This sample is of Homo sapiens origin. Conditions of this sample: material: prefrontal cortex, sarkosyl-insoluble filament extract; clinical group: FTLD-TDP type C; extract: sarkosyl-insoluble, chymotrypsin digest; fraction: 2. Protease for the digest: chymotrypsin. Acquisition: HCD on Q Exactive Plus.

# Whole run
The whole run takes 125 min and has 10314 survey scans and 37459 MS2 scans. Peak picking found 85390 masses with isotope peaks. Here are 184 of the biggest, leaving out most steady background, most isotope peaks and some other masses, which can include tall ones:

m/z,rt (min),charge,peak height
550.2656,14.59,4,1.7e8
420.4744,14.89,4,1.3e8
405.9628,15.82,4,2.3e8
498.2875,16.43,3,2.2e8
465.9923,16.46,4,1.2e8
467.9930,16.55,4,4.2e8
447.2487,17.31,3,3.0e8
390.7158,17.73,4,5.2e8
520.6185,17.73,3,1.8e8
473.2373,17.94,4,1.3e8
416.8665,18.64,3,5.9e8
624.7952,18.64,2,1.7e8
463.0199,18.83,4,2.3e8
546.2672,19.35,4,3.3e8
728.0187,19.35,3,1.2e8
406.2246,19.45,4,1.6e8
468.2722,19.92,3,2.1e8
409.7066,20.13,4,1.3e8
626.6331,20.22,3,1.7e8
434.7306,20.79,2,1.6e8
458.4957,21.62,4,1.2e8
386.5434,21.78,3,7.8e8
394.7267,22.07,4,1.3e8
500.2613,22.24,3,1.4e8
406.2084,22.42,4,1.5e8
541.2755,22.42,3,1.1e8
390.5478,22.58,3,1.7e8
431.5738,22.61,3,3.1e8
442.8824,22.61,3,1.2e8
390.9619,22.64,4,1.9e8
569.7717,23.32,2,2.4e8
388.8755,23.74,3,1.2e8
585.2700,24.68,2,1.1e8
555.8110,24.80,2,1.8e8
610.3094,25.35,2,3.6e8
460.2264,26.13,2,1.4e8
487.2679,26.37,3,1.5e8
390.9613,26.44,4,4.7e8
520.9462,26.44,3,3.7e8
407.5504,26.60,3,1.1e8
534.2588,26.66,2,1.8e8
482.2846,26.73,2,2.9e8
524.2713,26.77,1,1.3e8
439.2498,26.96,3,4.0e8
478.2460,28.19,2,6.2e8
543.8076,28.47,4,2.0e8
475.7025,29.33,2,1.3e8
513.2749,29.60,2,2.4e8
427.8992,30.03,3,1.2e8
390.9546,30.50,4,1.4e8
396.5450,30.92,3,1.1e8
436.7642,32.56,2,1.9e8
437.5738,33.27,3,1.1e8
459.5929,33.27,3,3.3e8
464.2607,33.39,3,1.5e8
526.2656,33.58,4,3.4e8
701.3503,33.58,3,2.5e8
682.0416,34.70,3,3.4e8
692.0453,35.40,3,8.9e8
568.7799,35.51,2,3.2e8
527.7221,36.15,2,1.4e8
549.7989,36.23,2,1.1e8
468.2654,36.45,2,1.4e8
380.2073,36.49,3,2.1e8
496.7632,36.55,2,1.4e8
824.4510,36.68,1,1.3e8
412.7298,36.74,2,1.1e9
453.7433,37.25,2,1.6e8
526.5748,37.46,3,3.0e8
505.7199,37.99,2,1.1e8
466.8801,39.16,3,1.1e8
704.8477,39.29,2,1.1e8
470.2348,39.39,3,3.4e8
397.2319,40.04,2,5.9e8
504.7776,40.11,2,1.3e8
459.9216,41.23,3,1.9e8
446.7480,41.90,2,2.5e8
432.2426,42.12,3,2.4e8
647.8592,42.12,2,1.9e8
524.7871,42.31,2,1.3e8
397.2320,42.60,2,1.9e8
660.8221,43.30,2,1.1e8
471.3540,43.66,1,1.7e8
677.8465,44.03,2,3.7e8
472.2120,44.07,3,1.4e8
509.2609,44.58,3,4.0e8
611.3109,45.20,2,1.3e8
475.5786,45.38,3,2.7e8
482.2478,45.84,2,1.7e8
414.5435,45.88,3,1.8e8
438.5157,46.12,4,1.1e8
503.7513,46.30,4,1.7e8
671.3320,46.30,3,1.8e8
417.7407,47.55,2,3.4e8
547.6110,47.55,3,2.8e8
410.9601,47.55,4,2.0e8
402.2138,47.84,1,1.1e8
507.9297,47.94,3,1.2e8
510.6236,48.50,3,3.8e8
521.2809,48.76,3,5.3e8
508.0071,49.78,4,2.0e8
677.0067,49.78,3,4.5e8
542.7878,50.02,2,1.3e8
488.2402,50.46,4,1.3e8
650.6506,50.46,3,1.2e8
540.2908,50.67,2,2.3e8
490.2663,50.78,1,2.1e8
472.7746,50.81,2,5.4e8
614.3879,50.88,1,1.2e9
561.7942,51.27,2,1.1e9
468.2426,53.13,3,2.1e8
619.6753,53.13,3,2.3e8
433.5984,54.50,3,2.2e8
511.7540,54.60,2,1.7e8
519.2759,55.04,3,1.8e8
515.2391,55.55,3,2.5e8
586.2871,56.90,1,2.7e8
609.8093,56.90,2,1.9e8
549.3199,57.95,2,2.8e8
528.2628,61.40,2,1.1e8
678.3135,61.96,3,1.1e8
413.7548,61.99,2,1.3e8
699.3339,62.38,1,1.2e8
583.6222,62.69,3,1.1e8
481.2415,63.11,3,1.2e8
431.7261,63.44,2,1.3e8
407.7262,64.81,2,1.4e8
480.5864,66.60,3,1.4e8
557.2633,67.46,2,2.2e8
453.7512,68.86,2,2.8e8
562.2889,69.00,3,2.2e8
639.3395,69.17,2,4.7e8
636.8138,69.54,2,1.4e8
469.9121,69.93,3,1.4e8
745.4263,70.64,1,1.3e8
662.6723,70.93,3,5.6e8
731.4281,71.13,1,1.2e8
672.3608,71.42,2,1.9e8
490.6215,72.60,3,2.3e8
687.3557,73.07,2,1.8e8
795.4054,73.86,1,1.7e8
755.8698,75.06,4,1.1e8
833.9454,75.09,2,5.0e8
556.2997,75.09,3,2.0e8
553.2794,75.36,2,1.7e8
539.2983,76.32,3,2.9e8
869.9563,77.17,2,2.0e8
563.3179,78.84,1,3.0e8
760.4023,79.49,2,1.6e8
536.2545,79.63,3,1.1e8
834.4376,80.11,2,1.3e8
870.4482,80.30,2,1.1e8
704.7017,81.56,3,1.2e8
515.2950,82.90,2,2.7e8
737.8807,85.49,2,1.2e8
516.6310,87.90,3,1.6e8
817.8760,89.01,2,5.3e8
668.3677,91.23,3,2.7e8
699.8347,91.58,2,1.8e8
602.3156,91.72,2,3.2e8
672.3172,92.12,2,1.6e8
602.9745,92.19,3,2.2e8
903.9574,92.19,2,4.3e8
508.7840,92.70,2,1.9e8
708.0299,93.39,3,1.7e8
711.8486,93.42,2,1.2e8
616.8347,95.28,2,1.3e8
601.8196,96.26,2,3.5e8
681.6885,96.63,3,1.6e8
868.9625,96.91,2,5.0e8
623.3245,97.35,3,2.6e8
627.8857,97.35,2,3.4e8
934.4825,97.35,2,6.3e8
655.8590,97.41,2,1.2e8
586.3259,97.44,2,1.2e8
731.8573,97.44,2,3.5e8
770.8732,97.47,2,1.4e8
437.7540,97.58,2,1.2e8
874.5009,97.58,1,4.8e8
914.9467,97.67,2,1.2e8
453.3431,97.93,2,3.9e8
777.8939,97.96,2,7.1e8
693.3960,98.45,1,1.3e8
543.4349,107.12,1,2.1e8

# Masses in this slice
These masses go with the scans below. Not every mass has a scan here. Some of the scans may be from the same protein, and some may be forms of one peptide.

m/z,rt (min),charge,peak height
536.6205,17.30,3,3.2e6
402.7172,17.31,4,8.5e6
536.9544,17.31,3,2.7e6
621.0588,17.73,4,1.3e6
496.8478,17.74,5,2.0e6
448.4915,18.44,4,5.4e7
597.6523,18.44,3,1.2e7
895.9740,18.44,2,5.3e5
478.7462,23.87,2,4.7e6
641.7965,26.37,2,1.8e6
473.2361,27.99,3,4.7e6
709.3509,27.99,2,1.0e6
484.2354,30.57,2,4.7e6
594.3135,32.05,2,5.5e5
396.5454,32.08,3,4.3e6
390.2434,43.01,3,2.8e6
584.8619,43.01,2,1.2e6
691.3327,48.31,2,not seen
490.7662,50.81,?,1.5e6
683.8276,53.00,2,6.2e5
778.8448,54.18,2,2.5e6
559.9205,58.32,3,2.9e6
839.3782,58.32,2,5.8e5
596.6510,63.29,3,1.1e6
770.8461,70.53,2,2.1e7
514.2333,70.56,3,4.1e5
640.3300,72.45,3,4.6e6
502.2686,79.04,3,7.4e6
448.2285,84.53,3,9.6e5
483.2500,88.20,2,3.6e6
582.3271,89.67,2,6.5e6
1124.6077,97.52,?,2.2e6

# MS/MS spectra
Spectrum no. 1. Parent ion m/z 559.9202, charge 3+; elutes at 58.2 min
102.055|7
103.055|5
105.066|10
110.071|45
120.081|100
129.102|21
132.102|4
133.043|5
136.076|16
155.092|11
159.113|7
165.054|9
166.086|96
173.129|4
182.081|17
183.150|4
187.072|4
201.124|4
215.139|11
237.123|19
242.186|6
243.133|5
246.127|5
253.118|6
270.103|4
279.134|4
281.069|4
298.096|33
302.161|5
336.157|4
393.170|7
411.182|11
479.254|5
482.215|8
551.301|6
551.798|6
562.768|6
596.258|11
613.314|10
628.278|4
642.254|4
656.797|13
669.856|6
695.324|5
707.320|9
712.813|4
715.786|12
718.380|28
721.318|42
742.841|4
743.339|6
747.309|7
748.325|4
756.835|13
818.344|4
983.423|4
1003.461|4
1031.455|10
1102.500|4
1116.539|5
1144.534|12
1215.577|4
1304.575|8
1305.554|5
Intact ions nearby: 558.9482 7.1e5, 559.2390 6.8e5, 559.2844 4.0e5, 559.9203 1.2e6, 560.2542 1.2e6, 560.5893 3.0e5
Putative IDs:
* HC[Carbamidomethyl]IANVGSREMGEAF - 99%
Protein: AP-2 complex subunit alpha-1 (AP2A1, O95782)
Peak annotations: Imm-E at 102.055; Imm-H at 110.071; Imm-F at 120.081; Imm-C(cam) at 133.043; y1 at 166.086; internal GE at 187.072; y2 at 237.123; a2 at 270.103; b2 at 298.096; b3-H2O at 393.170; b3 at 411.182; b4 at 482.215; b10++ at 562.768; b5 at 596.258; b12++ at 656.797; b6 at 695.324; b13++ at 721.318; b14-NH3++ at 748.325; b14++ at 756.835; y9 at 983.423

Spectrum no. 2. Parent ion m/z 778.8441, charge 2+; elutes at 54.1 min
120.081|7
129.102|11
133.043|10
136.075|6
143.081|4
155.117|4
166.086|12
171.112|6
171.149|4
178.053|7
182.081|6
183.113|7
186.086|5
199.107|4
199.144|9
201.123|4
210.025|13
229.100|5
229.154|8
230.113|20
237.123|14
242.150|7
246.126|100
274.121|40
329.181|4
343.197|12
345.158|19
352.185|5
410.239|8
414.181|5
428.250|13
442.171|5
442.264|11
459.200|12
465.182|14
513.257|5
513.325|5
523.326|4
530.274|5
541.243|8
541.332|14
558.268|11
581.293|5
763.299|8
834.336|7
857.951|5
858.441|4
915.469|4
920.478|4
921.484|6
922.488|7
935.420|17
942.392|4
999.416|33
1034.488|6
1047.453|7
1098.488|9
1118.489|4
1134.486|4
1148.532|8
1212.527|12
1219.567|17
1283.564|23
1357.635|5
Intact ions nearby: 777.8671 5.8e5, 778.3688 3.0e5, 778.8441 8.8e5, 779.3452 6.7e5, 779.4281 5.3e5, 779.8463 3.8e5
Putative IDs:
* C[Carbamidomethyl]IANVGSREM[Oxidation]GEAF - 99%
Protein: AP-2 complex subunit alpha-1 (AP2A1, O95782)
Peak annotations: Imm-F at 120.081; a1 at 133.043; y1 at 166.086; internal AN at 186.086; y2 at 237.123; a2 at 246.126; b2 at 274.121; b3 at 345.158; b4-NH3 at 442.171; b4 at 459.200; a5 at 530.274; b5-NH3 at 541.243; b5 at 558.268; y9-CH4SO at 935.420; y8 at 942.392; y9 at 999.416; y10-CH4SO at 1034.488; y10 at 1098.488; y11-CH4SO at 1148.532; y11 at 1212.527; y12-CH4SO at 1219.567; y12 at 1283.564

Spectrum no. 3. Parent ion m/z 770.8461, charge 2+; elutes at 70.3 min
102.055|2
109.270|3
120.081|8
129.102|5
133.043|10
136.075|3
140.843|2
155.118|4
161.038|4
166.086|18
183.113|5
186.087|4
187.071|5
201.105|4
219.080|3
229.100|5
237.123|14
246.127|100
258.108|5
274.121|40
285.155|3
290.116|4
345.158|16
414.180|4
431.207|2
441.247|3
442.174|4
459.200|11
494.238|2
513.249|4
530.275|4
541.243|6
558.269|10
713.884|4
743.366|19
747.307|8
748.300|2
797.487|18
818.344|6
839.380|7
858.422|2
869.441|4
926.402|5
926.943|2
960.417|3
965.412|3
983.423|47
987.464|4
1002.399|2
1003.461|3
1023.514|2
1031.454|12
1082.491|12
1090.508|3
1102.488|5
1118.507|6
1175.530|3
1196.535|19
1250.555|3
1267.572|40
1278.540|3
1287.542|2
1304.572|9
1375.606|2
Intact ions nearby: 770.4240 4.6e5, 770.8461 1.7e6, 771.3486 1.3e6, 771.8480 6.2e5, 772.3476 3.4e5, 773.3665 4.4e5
Against scan 2, this peptide measures about 16.00 Da lighter. Recurring here: scan 2's b2, b3, b4, b5, y1 and y2. Moved by the same mass: that scan's y8 to 926.402, y9 to 983.423, y10 to 1082.491, y11 to 1196.535, y12 to 1267.572.
Putative IDs:
* C[Carbamidomethyl]IANVGSREMGEAF - 99%
Protein: AP-2 complex subunit alpha-1 (AP2A1, O95782)
Peak annotations: Imm-E at 102.055; Imm-F at 120.081; a1 at 133.043; y1 at 166.086; internal AN at 186.087; internal GE at 187.071; y2 at 237.123; a2 at 246.127; internal GEA at 258.108; b2 at 274.121; internal ANV at 285.155; b3 at 345.158; a4 at 431.207; b4-NH3 at 442.174; b4 at 459.200; b9++ at 494.238; a5 at 530.275; b5-NH3 at 541.243; b5 at 558.269; b8 at 858.422; y8 at 926.402; y9-H2O at 965.412; y9 at 983.423; b9 at 987.464; y10 at 1082.491; a10 at 1090.508; b10 at 1118.507; b11 at 1175.530; y11 at 1196.535; y12-NH3 at 1250.555; y12 at 1267.572; b12-NH3 at 1287.542; b12 at 1304.572; b13 at 1375.606

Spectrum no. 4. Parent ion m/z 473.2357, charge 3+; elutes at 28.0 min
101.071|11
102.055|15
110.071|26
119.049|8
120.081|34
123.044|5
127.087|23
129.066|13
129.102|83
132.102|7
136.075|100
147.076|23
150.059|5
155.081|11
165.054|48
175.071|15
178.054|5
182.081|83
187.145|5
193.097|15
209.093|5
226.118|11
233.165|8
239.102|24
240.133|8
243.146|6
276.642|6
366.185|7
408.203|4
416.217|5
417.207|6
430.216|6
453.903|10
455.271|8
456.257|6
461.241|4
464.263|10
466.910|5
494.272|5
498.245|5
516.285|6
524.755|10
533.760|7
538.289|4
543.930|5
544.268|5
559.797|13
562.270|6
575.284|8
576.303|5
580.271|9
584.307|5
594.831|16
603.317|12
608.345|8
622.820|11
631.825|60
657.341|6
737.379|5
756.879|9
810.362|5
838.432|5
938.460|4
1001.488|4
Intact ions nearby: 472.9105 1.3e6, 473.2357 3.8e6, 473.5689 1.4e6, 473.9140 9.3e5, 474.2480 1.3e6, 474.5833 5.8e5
Putative IDs:
* SSNKYTEKQIGY - 99%
Protein: AP-2 complex subunit alpha-1 (AP2A1, O95782)
Peak annotations: Imm-Q at 101.071; Imm-E at 102.055; Imm-Y at 136.075; a2 at 147.076; b2 at 175.071; y1 at 182.081; y2 at 239.102; b4 at 417.207; b9-H2O++ at 524.755; b9++ at 533.760; b5 at 580.271; y5 at 608.345; y6 at 737.379; b7 at 810.362; y7 at 838.432; b8 at 938.460; y8 at 1001.488

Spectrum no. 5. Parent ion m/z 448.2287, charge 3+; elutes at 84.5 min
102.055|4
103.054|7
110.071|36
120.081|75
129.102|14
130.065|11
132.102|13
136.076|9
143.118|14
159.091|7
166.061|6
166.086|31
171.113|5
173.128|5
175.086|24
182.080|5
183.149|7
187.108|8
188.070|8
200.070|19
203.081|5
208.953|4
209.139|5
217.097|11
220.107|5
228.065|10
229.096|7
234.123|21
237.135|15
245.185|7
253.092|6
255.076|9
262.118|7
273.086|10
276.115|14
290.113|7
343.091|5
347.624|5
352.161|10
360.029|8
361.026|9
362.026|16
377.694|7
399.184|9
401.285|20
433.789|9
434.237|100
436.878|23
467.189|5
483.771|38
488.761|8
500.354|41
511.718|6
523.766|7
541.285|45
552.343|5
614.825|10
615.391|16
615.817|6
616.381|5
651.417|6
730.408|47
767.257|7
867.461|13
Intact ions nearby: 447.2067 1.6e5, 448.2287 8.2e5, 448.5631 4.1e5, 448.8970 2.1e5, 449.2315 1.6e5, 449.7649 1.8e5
Putative IDs:
* NFDVHDDVRLL - 99%
Protein: Protein FAM50A (FAM50A, Q14320)
Peak annotations: Imm-H at 110.071; Imm-F at 120.081; y1 at 132.102; internal VH-CO at 209.139; a2 at 234.123; internal VH at 237.135; y2 at 245.185; internal HD at 253.092; b2 at 262.118; internal DVH at 352.161; y3 at 401.285; y7++ at 434.237; internal DVHD at 467.189; y8++ at 483.771; y4 at 500.354; y9++ at 541.285; y6 at 730.408; y7 at 867.461

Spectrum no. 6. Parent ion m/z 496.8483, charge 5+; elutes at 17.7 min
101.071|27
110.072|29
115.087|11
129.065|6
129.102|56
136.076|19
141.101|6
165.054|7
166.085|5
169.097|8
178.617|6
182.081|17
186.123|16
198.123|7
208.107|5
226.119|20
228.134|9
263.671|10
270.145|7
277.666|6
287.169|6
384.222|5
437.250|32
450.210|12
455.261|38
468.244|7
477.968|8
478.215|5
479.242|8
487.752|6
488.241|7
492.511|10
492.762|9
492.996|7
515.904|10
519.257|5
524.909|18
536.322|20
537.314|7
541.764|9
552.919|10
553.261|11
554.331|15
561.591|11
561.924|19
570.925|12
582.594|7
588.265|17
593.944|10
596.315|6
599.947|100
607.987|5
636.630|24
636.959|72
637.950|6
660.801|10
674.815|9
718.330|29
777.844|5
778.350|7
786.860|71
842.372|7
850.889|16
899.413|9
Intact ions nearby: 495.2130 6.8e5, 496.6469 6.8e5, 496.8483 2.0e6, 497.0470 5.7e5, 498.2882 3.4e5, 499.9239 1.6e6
Putative IDs:
* GKTPAVQPQHSHESVRRDTDAY picked at isotope +1 - 99%
Protein: Protein FAM131B (FAM131B, Q86XD5)
Peak annotations: Imm-Q at 101.071; Imm-H at 110.072; Imm-Y at 136.076; b2-NH3 at 169.097; y1 at 182.081; b2 at 186.123; internal QP-CO at 198.123; internal QP at 226.119; b5++ at 228.134; b3-NH3 at 270.145; b6++ at 277.666; b3 at 287.169; b4 at 384.222; b5-H2O at 437.250; y11+++ at 450.210; b5 at 455.261; y13+++ at 524.909; b6-H2O at 536.322; y9++ at 541.764; b6 at 554.331; y15+++ at 599.947; y11++ at 674.815; y12++ at 718.330; y13-NH3++ at 778.350; y13++ at 786.860; y14-NH3++ at 842.372; y14++ at 850.889; y15++ at 899.413

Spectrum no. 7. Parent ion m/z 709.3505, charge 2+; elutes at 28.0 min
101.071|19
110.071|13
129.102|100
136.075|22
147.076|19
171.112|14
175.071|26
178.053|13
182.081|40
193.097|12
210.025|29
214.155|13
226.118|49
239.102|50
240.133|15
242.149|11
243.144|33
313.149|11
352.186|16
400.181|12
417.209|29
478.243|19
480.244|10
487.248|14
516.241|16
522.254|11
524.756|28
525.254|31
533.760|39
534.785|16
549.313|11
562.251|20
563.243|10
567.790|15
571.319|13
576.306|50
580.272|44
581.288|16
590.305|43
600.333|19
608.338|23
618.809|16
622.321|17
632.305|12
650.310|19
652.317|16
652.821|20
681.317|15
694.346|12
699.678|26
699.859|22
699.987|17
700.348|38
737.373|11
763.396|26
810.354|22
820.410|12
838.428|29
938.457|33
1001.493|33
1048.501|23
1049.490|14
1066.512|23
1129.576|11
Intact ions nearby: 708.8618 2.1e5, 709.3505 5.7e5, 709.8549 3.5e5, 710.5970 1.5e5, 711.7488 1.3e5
The same neutral mass as scan 4, in a different charge state and at about the same time. Shared peaks include that scan's b8, b9++, y1, y2, y5, y6, y7 and y8.
Putative IDs:
* SSNKYTEKQIGY - 99%
Protein: AP-2 complex subunit alpha-1 (AP2A1, O95782)
Peak annotations: Imm-Q at 101.071; Imm-Y at 136.075; a2 at 147.076; internal IG at 171.112; b2 at 175.071; y1 at 182.081; internal QI-CO at 214.155; y2 at 239.102; internal QI at 242.149; internal NK at 243.144; y3 at 352.186; b4-NH3 at 400.181; b4 at 417.209; y4 at 480.244; internal TEKQ at 487.248; internal KYTE at 522.254; b9-H2O++ at 524.756; b9-NH3++ at 525.254; b9++ at 533.760; b5-NH3 at 563.243; b5 at 580.272; b10++ at 590.305; y5 at 608.338; b11++ at 618.809; y10++ at 622.321; b6 at 681.317; prec-H2O++ at 700.348; y6 at 737.373; b7 at 810.354; y7-H2O at 820.410; y7 at 838.428; b8 at 938.457; y8 at 1001.493; b9-H2O at 1048.501; b9-NH3 at 1049.490; b9 at 1066.512; y9 at 1129.576

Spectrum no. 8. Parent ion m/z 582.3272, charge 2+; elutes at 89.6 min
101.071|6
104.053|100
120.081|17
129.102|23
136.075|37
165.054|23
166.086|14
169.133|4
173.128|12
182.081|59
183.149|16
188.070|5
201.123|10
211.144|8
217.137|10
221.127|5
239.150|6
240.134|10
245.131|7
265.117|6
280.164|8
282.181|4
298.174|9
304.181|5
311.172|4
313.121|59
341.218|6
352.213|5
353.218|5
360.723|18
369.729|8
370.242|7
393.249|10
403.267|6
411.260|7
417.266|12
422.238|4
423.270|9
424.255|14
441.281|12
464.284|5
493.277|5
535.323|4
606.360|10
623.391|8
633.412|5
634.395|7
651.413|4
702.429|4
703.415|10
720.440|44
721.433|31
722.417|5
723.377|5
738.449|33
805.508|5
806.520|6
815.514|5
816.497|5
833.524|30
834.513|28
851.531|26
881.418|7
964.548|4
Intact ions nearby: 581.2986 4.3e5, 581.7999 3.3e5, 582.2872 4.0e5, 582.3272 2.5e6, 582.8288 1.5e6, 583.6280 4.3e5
Putative IDs:
* QKLAPISIMY - 99%
Protein: NADH-ubiquinone oxidoreductase chain 2 (MT-ND2, P03891)
Peak annotations: a1 at 101.071; Imm-M at 104.053; Imm-Y at 136.075; internal IS-CO at 173.128; y1 at 182.081; internal PI-CO at 183.149; internal IS at 201.123; internal PI at 211.144; internal IM-CO at 217.137; b2-H2O at 239.150; b2-NH3 at 240.134; internal IM at 245.131; internal PIS-H2O at 280.164; internal LAP at 282.181; internal PIS at 298.174; y2 at 313.121; b3-NH3 at 353.218; b7-H2O++ at 360.723; b7++ at 369.729; b3 at 370.242; internal PISI at 411.260; b8-H2O++ at 417.266; b4-H2O at 423.270; b4-NH3 at 424.255; b4 at 441.281; b6-H2O at 633.412; b6-NH3 at 634.395; b6 at 651.413; b7-H2O at 720.440; y6 at 723.377; b7 at 738.449; b8-H2O at 833.524; b8-NH3 at 834.513; b8 at 851.531

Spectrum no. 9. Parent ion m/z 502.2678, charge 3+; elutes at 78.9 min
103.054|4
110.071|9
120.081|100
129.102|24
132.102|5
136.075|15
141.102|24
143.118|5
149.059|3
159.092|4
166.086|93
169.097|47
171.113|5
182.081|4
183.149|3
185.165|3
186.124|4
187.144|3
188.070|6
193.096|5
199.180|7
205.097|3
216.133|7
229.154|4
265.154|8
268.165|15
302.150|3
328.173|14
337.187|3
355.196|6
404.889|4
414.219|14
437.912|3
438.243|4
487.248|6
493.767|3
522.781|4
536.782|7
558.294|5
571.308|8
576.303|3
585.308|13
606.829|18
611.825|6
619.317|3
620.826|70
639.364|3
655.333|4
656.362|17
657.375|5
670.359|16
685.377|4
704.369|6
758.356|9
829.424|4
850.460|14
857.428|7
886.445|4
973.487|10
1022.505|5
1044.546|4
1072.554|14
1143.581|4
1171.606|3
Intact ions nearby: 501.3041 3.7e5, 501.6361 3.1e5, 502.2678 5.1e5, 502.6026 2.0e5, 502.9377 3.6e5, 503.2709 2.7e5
Putative IDs:
* PAVSKGDGMRGLAVF - 99%
Protein: AP-2 complex subunit alpha-1 (AP2A1, O95782) (or a close relative)
Peak annotations: Imm-F at 120.081; a2 at 141.102; internal AV-CO at 143.118; y1 at 166.086; b2 at 169.097; internal AV at 171.113; internal KG at 186.124; internal SK at 216.133; y2 at 265.154; b3 at 268.165; b7++ at 328.173; b4-H2O at 337.187; b4 at 355.196; b12-H2O++ at 576.303; b12++ at 585.308; b13-H2O++ at 611.825; y12++ at 619.317; b13++ at 620.826; b7 at 655.333; b14++ at 670.359; y14++ at 704.369; y8 at 850.460; y10 at 1022.505

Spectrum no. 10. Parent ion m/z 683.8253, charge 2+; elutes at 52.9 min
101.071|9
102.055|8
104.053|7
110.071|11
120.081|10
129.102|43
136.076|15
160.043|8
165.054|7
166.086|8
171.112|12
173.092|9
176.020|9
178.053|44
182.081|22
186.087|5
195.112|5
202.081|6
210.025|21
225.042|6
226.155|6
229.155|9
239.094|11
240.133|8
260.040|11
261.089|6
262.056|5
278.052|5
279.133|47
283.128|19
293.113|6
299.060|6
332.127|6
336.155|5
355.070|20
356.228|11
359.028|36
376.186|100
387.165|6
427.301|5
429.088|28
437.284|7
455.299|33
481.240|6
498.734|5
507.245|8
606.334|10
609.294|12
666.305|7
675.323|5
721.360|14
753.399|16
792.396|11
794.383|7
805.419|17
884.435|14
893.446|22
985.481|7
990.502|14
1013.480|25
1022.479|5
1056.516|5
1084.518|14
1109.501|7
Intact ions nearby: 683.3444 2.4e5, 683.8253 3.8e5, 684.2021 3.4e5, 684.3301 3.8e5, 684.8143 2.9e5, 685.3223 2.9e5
Putative IDs:
* NSPRNLAMEATY - 95%
Protein: Eukaryotic translation initiation factor 3 subunit D (EIF3D, O15371)
Peak annotations: Imm-E at 102.055; Imm-M at 104.053; Imm-Y at 136.076; y1 at 182.081; b2 at 202.081; y2 at 283.128; y3-H2O at 336.155; b9-NH3++ at 498.734; b9++ at 507.245; b7 at 753.399; b8 at 884.435; a9 at 985.481; b9 at 1013.480; a10 at 1056.516; b10 at 1084.518

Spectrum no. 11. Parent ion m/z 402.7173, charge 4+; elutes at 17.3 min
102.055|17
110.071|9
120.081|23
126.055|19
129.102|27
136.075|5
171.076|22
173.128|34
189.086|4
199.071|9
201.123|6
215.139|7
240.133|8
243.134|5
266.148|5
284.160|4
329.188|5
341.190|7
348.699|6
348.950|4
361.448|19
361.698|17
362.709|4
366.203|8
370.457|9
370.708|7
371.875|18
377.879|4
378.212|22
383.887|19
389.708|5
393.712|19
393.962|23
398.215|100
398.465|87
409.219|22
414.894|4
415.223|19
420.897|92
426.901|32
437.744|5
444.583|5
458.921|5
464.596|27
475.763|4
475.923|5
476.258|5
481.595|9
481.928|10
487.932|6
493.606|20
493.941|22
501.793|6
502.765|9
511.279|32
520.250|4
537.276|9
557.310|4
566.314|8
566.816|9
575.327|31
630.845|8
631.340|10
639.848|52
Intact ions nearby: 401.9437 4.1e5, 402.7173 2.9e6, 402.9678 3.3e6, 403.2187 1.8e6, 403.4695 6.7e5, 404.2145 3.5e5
Putative IDs:
* ESIEKARKEQSRF - 99%
Protein: Plasminogen receptor (KT) (PLGRKT, Q9HBL7)
Peak annotations: a1 at 102.055; Imm-F at 120.081; internal SI-CO at 173.128; a2 at 189.086; b2-H2O at 199.071; internal SI at 201.123; internal IE-CO at 215.139; internal IE at 243.134; y8+++ at 341.190; y11++++ at 348.699; y11++++ M+1 at 348.950; y12++++ at 370.457; y12++++ M+1 at 370.708; y9+++ at 383.887; prec-H2O++++ at 398.215; prec-H2O++++ M+1 at 398.465; y3 at 409.219; y10+++ at 426.901; y11+++ at 464.596; y7++ at 475.763; b12+++ at 481.595; b12+++ M+1 at 481.928; y12+++ at 493.606; y12+++ M+1 at 493.941; y8-NH3++ at 502.765; y8++ at 511.279; y4-NH3 at 520.250; y4 at 537.276; y9-NH3++ at 566.816; y9++ at 575.327; y10-H2O++ at 630.845; y10-NH3++ at 631.340; y10++ at 639.848

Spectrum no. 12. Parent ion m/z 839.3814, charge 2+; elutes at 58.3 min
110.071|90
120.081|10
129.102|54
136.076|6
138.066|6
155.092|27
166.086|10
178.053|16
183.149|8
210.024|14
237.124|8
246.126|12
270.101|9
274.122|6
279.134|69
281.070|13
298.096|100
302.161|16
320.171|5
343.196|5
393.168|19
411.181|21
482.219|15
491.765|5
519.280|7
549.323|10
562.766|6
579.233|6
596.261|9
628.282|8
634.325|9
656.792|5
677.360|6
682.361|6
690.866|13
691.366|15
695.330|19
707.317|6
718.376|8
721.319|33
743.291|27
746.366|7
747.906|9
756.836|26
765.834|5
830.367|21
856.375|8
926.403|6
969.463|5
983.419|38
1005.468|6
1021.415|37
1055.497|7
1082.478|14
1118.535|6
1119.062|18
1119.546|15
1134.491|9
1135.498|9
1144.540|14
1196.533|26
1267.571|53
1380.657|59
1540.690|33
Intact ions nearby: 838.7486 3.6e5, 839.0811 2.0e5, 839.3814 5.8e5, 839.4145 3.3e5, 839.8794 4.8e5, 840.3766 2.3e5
The same neutral mass as scan 1, in a different charge state and at about the same time. Recurring here: scan 1's b6, b10++, b12++, b13++, b14++, y1, y2 and y9.
Putative IDs:
* HC[Carbamidomethyl]IANVGSREMGEAF - 90%
Protein: AP-2 complex subunit alpha-1 (AP2A1, O95782)
Peak annotations: Imm-H at 110.071; Imm-F at 120.081; y1 at 166.086; y2 at 237.124; internal C[Carbamidomethyl]I-CO at 246.126; a2 at 270.101; internal C[Carbamidomethyl]I at 274.122; b2 at 298.096; b3-H2O at 393.168; b3 at 411.181; b4 at 482.219; b10++ at 562.766; b5-NH3 at 579.233; b5 at 596.261; b11++ at 628.282; b12++ at 656.792; b6 at 695.330; b13++ at 721.319; b14++ at 756.836; prec-H2O++ at 830.367; y8 at 926.403; y9 at 983.419; y11 at 1196.533; y12 at 1267.571; y13 at 1380.657; y14 at 1540.690

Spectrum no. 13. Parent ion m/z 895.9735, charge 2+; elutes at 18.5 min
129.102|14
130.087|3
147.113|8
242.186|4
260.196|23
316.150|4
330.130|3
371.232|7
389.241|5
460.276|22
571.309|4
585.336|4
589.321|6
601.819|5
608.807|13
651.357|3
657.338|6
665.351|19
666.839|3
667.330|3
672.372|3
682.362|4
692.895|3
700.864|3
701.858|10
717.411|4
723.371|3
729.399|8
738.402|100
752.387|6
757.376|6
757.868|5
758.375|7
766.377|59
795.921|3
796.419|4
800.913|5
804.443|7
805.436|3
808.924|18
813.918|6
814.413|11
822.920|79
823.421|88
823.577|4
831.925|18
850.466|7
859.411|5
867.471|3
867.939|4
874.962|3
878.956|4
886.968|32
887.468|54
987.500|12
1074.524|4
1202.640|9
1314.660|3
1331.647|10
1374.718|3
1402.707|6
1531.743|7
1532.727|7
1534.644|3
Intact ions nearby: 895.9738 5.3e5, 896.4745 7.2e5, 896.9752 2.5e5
Putative IDs:
* ISDIRNC[Carbamidomethyl]KSKEAEIK - 99%
Protein: AP-2 complex subunit alpha-1 (AP2A1, O95782) (or a close relative)
Peak annotations: y1-H2O at 129.102; y1-NH3 at 130.087; y1 at 147.113; y2-H2O at 242.186; y2 at 260.196; b3 at 316.150; internal EAE at 330.130; y3-H2O at 371.232; y3 at 389.241; y4 at 460.276; y5-H2O at 571.309; b5 at 585.336; y5 at 589.321; b10++ at 601.819; b11-H2O++ at 657.338; b12++ at 701.858; y6 at 717.411; y12-H2O++ at 729.399; y12++ at 738.402; b13-H2O++ at 757.376; b13-NH3++ at 757.868; b13-NH3++ M+1 at 758.375; b13++ at 766.377; y13++ at 795.921; y13++ M+1 at 796.419; y7 at 804.443; b14-H2O++ at 813.918; b14-NH3++ at 814.413; b14++ at 822.920; b14++ M+1 at 823.421; b7 at 859.411; prec-H2O++ at 886.968; prec-NH3++ at 887.468; b8 at 987.500; b9 at 1074.524; b10 at 1202.640; b11-NH3 at 1314.660; a12 at 1374.718; b12 at 1402.707; b13 at 1531.743

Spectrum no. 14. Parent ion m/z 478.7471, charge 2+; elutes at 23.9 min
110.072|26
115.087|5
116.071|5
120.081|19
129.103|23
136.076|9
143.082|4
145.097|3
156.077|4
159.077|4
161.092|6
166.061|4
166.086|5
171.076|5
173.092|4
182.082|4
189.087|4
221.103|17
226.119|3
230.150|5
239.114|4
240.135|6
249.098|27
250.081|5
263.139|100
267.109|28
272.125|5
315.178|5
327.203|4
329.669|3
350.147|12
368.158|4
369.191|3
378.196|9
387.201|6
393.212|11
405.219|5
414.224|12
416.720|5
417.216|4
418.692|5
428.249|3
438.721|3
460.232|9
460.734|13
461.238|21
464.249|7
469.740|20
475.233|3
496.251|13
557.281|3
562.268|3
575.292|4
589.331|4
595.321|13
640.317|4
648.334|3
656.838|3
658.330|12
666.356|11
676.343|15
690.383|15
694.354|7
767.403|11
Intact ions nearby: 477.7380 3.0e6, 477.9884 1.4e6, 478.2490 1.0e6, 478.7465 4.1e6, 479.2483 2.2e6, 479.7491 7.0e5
Putative IDs:
* EHTKPTPF - 99%
Protein: NADH-ubiquinone oxidoreductase chain 2 (MT-ND2, P03891)
Peak annotations: Imm-H at 110.072; Imm-F at 120.081; y1 at 166.086; internal TK at 230.150; a2 at 239.114; b2-H2O at 249.098; y2 at 263.139; b2 at 267.109; internal TKP at 327.203; b3-H2O at 350.147; b3 at 368.158; b7-H2O++ at 387.201; y7-H2O++ at 405.219; y7++ at 414.224; internal TKPT at 428.249; y4 at 461.238; prec-H2O++ at 469.740; b4 at 496.251; b5-H2O at 575.292; y5 at 589.331; a6 at 666.356; b6-H2O at 676.343; y6 at 690.383; b6 at 694.354

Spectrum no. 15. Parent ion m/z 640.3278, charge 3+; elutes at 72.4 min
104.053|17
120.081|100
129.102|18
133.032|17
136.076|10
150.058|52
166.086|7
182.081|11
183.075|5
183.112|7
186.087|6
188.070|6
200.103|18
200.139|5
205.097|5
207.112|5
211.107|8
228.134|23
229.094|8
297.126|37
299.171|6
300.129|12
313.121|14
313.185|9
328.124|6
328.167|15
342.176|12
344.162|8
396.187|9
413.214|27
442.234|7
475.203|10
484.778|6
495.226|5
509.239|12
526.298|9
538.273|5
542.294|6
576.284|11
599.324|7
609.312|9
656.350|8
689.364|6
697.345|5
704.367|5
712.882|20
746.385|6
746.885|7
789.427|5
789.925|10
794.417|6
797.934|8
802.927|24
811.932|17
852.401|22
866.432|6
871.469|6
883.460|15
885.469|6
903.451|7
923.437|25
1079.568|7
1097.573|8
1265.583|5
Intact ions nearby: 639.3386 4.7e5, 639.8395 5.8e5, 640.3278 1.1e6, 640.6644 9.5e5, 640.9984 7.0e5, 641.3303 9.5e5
Putative IDs:
* INNAIKNDLASRNPTFM - 99%
Protein: AP-2 complex subunit alpha-1 (AP2A1, O95782) (or a close relative)
Peak annotations: Imm-M at 104.053; Imm-F at 120.081; y1 at 150.058; internal NA at 186.087; a2 at 200.139; b2-NH3 at 211.107; b2 at 228.134; internal NN at 229.094; y2 at 297.126; internal NAI at 299.171; internal NNA at 300.129; b3 at 342.176; b4-NH3 at 396.187; b4 at 413.214; b8++ at 442.234; y4 at 495.226; b5 at 526.298; y12++ at 697.345; b13-NH3++ at 704.367; b13++ at 712.882; b15-H2O++ at 802.927; b15++ at 811.932; y7 at 852.401; b8-NH3 at 866.432; b8 at 883.460; b16++ at 885.469; y16++ at 903.451; y8 at 923.437; y11 at 1265.583

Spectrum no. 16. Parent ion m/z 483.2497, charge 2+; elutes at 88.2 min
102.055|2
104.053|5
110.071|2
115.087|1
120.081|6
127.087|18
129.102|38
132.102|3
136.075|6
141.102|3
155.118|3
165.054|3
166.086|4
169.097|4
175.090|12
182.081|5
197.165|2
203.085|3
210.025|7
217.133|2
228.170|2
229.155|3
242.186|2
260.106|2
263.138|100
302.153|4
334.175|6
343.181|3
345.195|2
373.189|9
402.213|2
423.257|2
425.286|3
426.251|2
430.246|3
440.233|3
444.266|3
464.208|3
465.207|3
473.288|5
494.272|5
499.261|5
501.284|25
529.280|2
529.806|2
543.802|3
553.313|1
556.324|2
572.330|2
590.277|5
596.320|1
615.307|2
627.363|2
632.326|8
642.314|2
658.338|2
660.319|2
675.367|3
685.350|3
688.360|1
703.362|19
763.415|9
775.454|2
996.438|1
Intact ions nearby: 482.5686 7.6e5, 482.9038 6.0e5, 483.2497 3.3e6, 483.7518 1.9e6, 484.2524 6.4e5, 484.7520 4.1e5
Putative IDs:
* AMKLGMAPF - 99%
Protein: NADH-ubiquinone oxidoreductase chain 2 (MT-ND2, P03891)
Peak annotations: Imm-M at 104.053; Imm-F at 120.081; internal AP-CO at 141.102; y1 at 166.086; internal AP at 169.097; a2 at 175.090; b2 at 203.085; internal KL at 242.186; internal GMA at 260.106; y2 at 263.138; internal LGM at 302.153; y3 at 334.175; b7-H2O++ at 343.181; internal LGMA at 373.189; b4-H2O at 426.251; internal MKLG at 430.246; b4 at 444.266; a5 at 473.288; b5 at 501.284; b6 at 632.326; a7 at 675.367; b7-H2O at 685.350; b7 at 703.362; y7 at 763.415

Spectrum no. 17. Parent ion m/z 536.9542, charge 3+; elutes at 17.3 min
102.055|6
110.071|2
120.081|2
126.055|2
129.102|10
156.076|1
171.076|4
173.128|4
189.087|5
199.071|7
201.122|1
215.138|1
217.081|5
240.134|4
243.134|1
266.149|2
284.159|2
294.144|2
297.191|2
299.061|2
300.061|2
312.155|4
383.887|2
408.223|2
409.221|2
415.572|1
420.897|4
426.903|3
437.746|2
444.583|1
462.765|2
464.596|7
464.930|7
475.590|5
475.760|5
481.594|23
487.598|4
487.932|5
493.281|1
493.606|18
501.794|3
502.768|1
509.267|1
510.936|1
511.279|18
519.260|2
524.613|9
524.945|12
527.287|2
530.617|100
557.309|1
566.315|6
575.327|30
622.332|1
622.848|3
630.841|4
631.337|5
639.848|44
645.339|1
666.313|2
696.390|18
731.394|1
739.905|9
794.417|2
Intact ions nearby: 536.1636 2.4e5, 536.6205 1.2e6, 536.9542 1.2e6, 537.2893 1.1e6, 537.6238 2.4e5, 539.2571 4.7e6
Putative IDs:
* ESIEKARKEQSRF picked at isotope +1 - 99%
Protein: Plasminogen receptor (KT) (PLGRKT, Q9HBL7)
Peak annotations: a1 at 102.055; Imm-F at 120.081; internal SI-CO at 173.128; a2 at 189.087; b2-H2O at 199.071; internal SI at 201.122; internal IE-CO at 215.138; b2 at 217.081; internal IE at 243.134; b3-H2O at 312.155; y3 at 409.221; y10+++ at 426.903; b8-H2O++ at 462.765; y11+++ at 464.596; y11+++ M+1 at 464.930; y7++ at 475.760; y12+++ at 493.606; y8-NH3++ at 502.768; y8++ at 511.279; b9-H2O++ at 527.287; prec-H2O+++ at 530.617; y9++ at 575.327; y10-H2O++ at 630.841; y10-NH3++ at 631.337; y10++ at 639.848; y5 at 666.313; y11++ at 696.390; y12-NH3++ at 731.394; y12++ at 739.905; y6 at 794.417

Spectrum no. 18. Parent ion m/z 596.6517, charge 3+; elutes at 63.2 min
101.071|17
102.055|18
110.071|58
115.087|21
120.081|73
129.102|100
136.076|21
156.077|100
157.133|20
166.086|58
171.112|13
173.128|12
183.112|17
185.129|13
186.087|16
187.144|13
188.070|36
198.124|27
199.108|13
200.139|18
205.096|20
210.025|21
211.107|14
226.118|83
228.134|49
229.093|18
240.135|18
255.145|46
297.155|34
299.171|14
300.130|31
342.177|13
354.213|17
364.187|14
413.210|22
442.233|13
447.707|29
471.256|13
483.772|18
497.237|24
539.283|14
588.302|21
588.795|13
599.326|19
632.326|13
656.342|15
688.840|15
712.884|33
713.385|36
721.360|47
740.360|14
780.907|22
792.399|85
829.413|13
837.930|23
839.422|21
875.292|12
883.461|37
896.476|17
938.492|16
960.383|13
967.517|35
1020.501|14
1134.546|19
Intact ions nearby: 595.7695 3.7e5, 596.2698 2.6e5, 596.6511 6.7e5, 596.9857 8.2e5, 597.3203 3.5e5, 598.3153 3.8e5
Compared with scan 15, the neutral mass is about 131.03 Da lighter. Shared peaks include that scan's b2, b3, b4, b8, b8++ and b13++. Moved by the same mass, divided by the ion's charge: scan 15's y7 to 721.360 (y6 here), y8 to 792.399 (y7 here), y11 to 1134.546 (y10 here), y16++ to 837.930 (y15++ here).
Putative IDs:
* INNAIKNDLASRNPTF - 99%
Protein: AP-2 complex subunit alpha-1 (AP2A1, O95782) (or a close relative)
Peak annotations: Imm-F at 120.081; y1 at 166.086; a2 at 200.139; b2-NH3 at 211.107; b2 at 228.134; internal NAI at 299.171; internal NNA at 300.130; b3 at 342.177; y3 at 364.187; b4 at 413.210; b8++ at 442.233; internal IKND at 471.256; b13++ at 712.884; b13++ M+1 at 713.385; y6 at 721.360; y14++ at 780.907; y7 at 792.399; y15-NH3++ at 829.413; y15++ at 837.930; b8 at 883.461; y9 at 1020.501; y10 at 1134.546

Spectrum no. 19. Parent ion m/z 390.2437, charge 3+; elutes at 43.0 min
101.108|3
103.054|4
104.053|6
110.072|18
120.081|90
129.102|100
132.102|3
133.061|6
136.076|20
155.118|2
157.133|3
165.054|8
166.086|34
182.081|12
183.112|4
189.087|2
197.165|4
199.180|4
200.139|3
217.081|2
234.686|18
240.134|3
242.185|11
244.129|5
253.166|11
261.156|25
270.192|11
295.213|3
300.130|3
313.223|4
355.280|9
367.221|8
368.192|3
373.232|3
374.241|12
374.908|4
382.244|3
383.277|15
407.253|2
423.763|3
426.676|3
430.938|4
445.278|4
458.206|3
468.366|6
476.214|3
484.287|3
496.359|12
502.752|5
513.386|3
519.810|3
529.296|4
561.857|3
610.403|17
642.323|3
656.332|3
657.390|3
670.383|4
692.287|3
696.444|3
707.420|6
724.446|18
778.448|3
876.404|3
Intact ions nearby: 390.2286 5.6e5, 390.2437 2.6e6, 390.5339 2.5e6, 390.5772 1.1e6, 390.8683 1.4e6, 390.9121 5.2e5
Putative IDs:
* IRLINNAIKN - 99%
Protein: AP-2 complex subunit alpha-1 (AP2A1, O95782) (or a close relative)
Peak annotations: Imm-K at 101.108; y1 at 133.061; y2-NH3 at 244.129; b2-NH3 at 253.166; y2 at 261.156; b2 at 270.192; internal NNA at 300.130; internal AIK at 313.223; a3 at 355.280; y3 at 374.241; b3 at 383.277; y4 at 445.278; a4 at 468.366; b4 at 496.359; y9-NH3++ at 519.810; b5 at 610.403; y6-NH3 at 656.332; b6-NH3 at 707.420; b6 at 724.446

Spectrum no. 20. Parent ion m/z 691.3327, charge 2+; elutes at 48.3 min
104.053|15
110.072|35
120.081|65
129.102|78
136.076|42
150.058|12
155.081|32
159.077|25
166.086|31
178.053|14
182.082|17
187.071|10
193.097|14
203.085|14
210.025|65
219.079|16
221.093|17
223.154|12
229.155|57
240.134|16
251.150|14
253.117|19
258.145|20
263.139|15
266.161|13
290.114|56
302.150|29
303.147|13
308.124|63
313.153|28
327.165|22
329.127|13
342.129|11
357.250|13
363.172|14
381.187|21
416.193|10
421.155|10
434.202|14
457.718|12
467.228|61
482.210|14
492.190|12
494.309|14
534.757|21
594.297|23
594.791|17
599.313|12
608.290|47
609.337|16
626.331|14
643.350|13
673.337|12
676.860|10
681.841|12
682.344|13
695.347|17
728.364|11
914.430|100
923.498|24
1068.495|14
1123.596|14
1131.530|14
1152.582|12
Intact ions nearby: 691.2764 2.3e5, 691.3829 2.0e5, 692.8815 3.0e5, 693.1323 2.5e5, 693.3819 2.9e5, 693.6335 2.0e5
Putative IDs:
* GEEKRQADPGFF picked at isotope +1 - 90%
Protein: Phosphomevalonate kinase (PMVK, Q15126)
Peak annotations: Imm-F at 120.081; a2 at 159.077; y1 at 166.086; b2 at 187.071; internal PGF at 302.150; y2 at 313.153; b8++ at 457.718; y4 at 467.228; b10++ at 534.757; b11++ at 608.290; b6 at 728.364; b8 at 914.430; b10 at 1068.495

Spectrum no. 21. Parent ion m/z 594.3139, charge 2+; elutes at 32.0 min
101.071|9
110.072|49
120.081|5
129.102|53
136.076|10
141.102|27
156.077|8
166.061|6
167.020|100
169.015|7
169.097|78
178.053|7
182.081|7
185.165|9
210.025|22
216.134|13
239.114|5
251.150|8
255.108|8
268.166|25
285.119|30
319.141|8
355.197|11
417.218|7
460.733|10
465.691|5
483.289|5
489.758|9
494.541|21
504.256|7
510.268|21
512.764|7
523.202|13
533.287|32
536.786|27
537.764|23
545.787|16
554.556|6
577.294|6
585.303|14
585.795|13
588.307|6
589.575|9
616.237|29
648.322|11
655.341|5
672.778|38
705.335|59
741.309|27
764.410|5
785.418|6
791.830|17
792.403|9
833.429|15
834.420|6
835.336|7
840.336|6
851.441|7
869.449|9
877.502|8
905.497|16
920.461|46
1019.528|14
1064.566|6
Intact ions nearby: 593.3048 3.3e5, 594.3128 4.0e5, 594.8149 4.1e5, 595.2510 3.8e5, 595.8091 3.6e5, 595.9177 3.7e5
Compared with scan 9, this peptide measures about 317.17 Da lighter. Recurring here: that scan's b2, b3, b4 and b7. Shifted by that mass, divided by the ion's charge: that scan's y8 to 533.287 (y5 here), y10 to 705.335 (y7 here), y12++ to 460.733 (y9++ here), y14++ to 545.787 (y11++ here).
Putative IDs:
* PAVSKGDGMRGL - 99%
Protein: AP-2 complex subunit alpha-1 (AP2A1, O95782) (or a close relative)
Peak annotations: a2 at 141.102; b2 at 169.097; b3 at 268.166; b4 at 355.197; y8++ at 417.218; y9++ at 460.733; b5 at 483.289; y10++ at 510.268; y5 at 533.287; y11-H2O++ at 536.786; y11++ at 545.787; prec-H2O++ at 585.303; prec-NH3++ at 585.795; b7 at 655.341; y7 at 705.335; y8 at 833.429; y9 at 920.461; y10 at 1019.528

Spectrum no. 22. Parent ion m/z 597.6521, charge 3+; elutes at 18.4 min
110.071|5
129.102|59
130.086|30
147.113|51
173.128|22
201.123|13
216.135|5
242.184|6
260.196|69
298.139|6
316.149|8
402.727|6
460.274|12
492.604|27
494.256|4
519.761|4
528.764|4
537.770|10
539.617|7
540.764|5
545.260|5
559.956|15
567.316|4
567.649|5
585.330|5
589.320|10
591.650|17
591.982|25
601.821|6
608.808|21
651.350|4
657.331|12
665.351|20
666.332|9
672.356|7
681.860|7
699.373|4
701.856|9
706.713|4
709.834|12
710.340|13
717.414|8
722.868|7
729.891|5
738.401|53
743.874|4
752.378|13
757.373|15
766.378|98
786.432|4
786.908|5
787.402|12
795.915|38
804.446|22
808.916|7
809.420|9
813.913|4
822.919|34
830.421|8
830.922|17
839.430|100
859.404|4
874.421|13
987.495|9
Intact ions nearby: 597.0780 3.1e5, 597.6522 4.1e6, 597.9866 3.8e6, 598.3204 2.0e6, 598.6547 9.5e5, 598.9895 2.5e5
The same neutral mass as scan 13, at another charge and at about the same time. The peaks in common include scan 13's y1, y2, y4, y5, y6, y7, y12++ and y13++.
Putative IDs:
* ISDIRNC[Carbamidomethyl]KSKEAEIK - 99%
Protein: AP-2 complex subunit alpha-1 (AP2A1, O95782) (or a close relative)
Peak annotations: y1-H2O at 129.102; y1-NH3 at 130.086; y1 at 147.113; a2 at 173.128; b2 at 201.123; internal KS at 216.135; y2-H2O at 242.184; y2 at 260.196; b3-H2O at 298.139; b3 at 316.149; y7++ at 402.727; y4 at 460.274; y12+++ at 492.604; b8++ at 494.256; b9-H2O++ at 528.764; b9++ at 537.770; y14+++ at 559.956; b5-H2O at 567.316; b5 at 585.330; y5 at 589.320; prec-H2O+++ at 591.650; prec-NH3+++ at 591.982; b10++ at 601.821; b11-H2O++ at 657.331; b11++ at 666.332; y11++ at 681.860; b6 at 699.373; b12++ at 701.856; y6 at 717.414; y12-NH3++ at 729.891; y12++ at 738.401; b13-H2O++ at 757.373; b13++ at 766.378; y7-H2O at 786.432; y13-H2O++ at 786.908; y13-NH3++ at 787.402; y13++ at 795.915; y7 at 804.446; b14-H2O++ at 813.913; b14++ at 822.919; y14-H2O++ at 830.421; y14-NH3++ at 830.922; y14++ at 839.430; b7 at 859.404; b8 at 987.495

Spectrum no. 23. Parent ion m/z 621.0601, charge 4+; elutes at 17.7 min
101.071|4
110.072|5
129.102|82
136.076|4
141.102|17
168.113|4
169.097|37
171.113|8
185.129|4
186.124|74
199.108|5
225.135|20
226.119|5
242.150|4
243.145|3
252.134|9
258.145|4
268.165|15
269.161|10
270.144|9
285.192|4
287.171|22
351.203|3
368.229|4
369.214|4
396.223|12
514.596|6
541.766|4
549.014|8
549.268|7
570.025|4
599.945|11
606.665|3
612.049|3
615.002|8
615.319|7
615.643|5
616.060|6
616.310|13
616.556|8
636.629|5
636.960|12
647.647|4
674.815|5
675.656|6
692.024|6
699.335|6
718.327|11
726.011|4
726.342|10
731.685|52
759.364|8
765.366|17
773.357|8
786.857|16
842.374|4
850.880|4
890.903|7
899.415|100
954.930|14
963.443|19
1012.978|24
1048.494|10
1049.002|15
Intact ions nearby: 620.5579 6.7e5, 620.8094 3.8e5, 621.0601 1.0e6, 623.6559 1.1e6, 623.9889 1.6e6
Putative IDs:
* GKTPAVQPQHSHESVRRDTDAY picked at isotope +2 - 99%
Protein: Protein FAM131B (FAM131B, Q86XD5)
Peak annotations: Imm-Q at 101.071; Imm-H at 110.072; Imm-Y at 136.076; b2-H2O at 168.113; b2-NH3 at 169.097; internal AV at 171.113; b2 at 186.124; internal TP at 199.108; internal QP at 226.119; internal PAV at 268.165; b3-H2O at 269.161; b3-NH3 at 270.144; b3 at 287.171; internal TPAV at 369.214; internal PAVQ at 396.223; y9++ at 541.766; y19++++ at 549.014; y19++++ M+1 at 549.268; y15+++ at 599.945; prec-H2O++++ at 616.060; prec-H2O++++ M+1 at 616.310; prec-H2O++++ M+2 at 616.556; y11++ at 674.815; y17+++ at 675.656; y18+++ at 699.335; y12++ at 718.327; y19+++ at 731.685; y20+++ at 765.366; y13++ at 786.857; y14-NH3++ at 842.374; y14++ at 850.880; y15-NH3++ at 890.903; y15++ at 899.415; y16-NH3++ at 954.930; y16++ at 963.443; y17++ at 1012.978; y18++ at 1048.494; y18++ M+1 at 1049.002

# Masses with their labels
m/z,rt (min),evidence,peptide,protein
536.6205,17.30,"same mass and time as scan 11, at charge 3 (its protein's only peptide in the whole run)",ESIEKARKEQSRF,PLGRKT (rests on one peptide)
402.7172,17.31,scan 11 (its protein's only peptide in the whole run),ESIEKARKEQSRF,PLGRKT (rests on one peptide)
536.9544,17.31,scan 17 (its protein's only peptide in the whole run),ESIEKARKEQSRF picked at isotope +1,PLGRKT (rests on one peptide)
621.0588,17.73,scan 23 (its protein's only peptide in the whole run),GKTPAVQPQHSHESVRRDTDAY picked at isotope +2,FAM131B (rests on one peptide)
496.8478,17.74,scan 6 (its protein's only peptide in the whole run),GKTPAVQPQHSHESVRRDTDAY picked at isotope +1,FAM131B (rests on one peptide)
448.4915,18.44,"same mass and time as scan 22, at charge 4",ISDIRNC[Carbamidomethyl]KSKEAEIK,AP2A1 (or a close relative)
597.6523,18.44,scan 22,ISDIRNC[Carbamidomethyl]KSKEAEIK,AP2A1 (or a close relative)
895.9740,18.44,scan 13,ISDIRNC[Carbamidomethyl]KSKEAEIK,AP2A1 (or a close relative)
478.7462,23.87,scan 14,EHTKPTPF,MT-ND2
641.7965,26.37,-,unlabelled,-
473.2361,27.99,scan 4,SSNKYTEKQIGY,AP2A1
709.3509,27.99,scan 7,SSNKYTEKQIGY,AP2A1
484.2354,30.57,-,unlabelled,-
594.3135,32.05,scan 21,PAVSKGDGMRGL,AP2A1 (or a close relative)
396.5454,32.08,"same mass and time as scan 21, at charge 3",PAVSKGDGMRGL,AP2A1 (or a close relative)
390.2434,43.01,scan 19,IRLINNAIKN,AP2A1 (or a close relative)
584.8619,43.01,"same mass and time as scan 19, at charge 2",IRLINNAIKN,AP2A1 (or a close relative)
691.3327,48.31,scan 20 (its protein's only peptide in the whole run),GEEKRQADPGFF picked at isotope +1,PMVK (rests on one peptide)
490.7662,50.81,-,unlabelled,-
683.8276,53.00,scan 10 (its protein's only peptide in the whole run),NSPRNLAMEATY,EIF3D (rests on one peptide)
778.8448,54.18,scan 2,C[Carbamidomethyl]IANVGSREM[Oxidation]GEAF,AP2A1
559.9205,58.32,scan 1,HC[Carbamidomethyl]IANVGSREMGEAF,AP2A1
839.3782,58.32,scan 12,HC[Carbamidomethyl]IANVGSREMGEAF,AP2A1
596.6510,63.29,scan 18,INNAIKNDLASRNPTF,AP2A1 (or a close relative)
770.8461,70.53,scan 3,C[Carbamidomethyl]IANVGSREMGEAF,AP2A1
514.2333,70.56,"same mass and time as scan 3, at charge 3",C[Carbamidomethyl]IANVGSREMGEAF,AP2A1
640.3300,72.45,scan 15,INNAIKNDLASRNPTFM,AP2A1 (or a close relative)
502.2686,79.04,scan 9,PAVSKGDGMRGLAVF,AP2A1 (or a close relative)
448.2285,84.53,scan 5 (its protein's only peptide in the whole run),NFDVHDDVRLL,FAM50A (rests on one peptide)
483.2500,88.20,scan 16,AMKLGMAPF,MT-ND2
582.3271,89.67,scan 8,QKLAPISIMY,MT-ND2
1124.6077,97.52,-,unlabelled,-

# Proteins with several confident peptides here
- Scans 1, 2, 3, 4, 7, 9, 12, 13, 15, 18, 19, 21 and 22: 9 peptides of AP-2 complex subunit alpha-1 (AP2A1, O95782). These scans cover residues 2-31, 84-95, 109-128 and 133-147 of its 977 residues. 6 of the peptides could also come from a close relative.
- Scans 8, 14 and 16: 3 peptides of NADH-ubiquinone oxidoreductase chain 2 (MT-ND2, P03891). These scans cover residues 103-111, 134-143 and 318-325 of its 347 residues.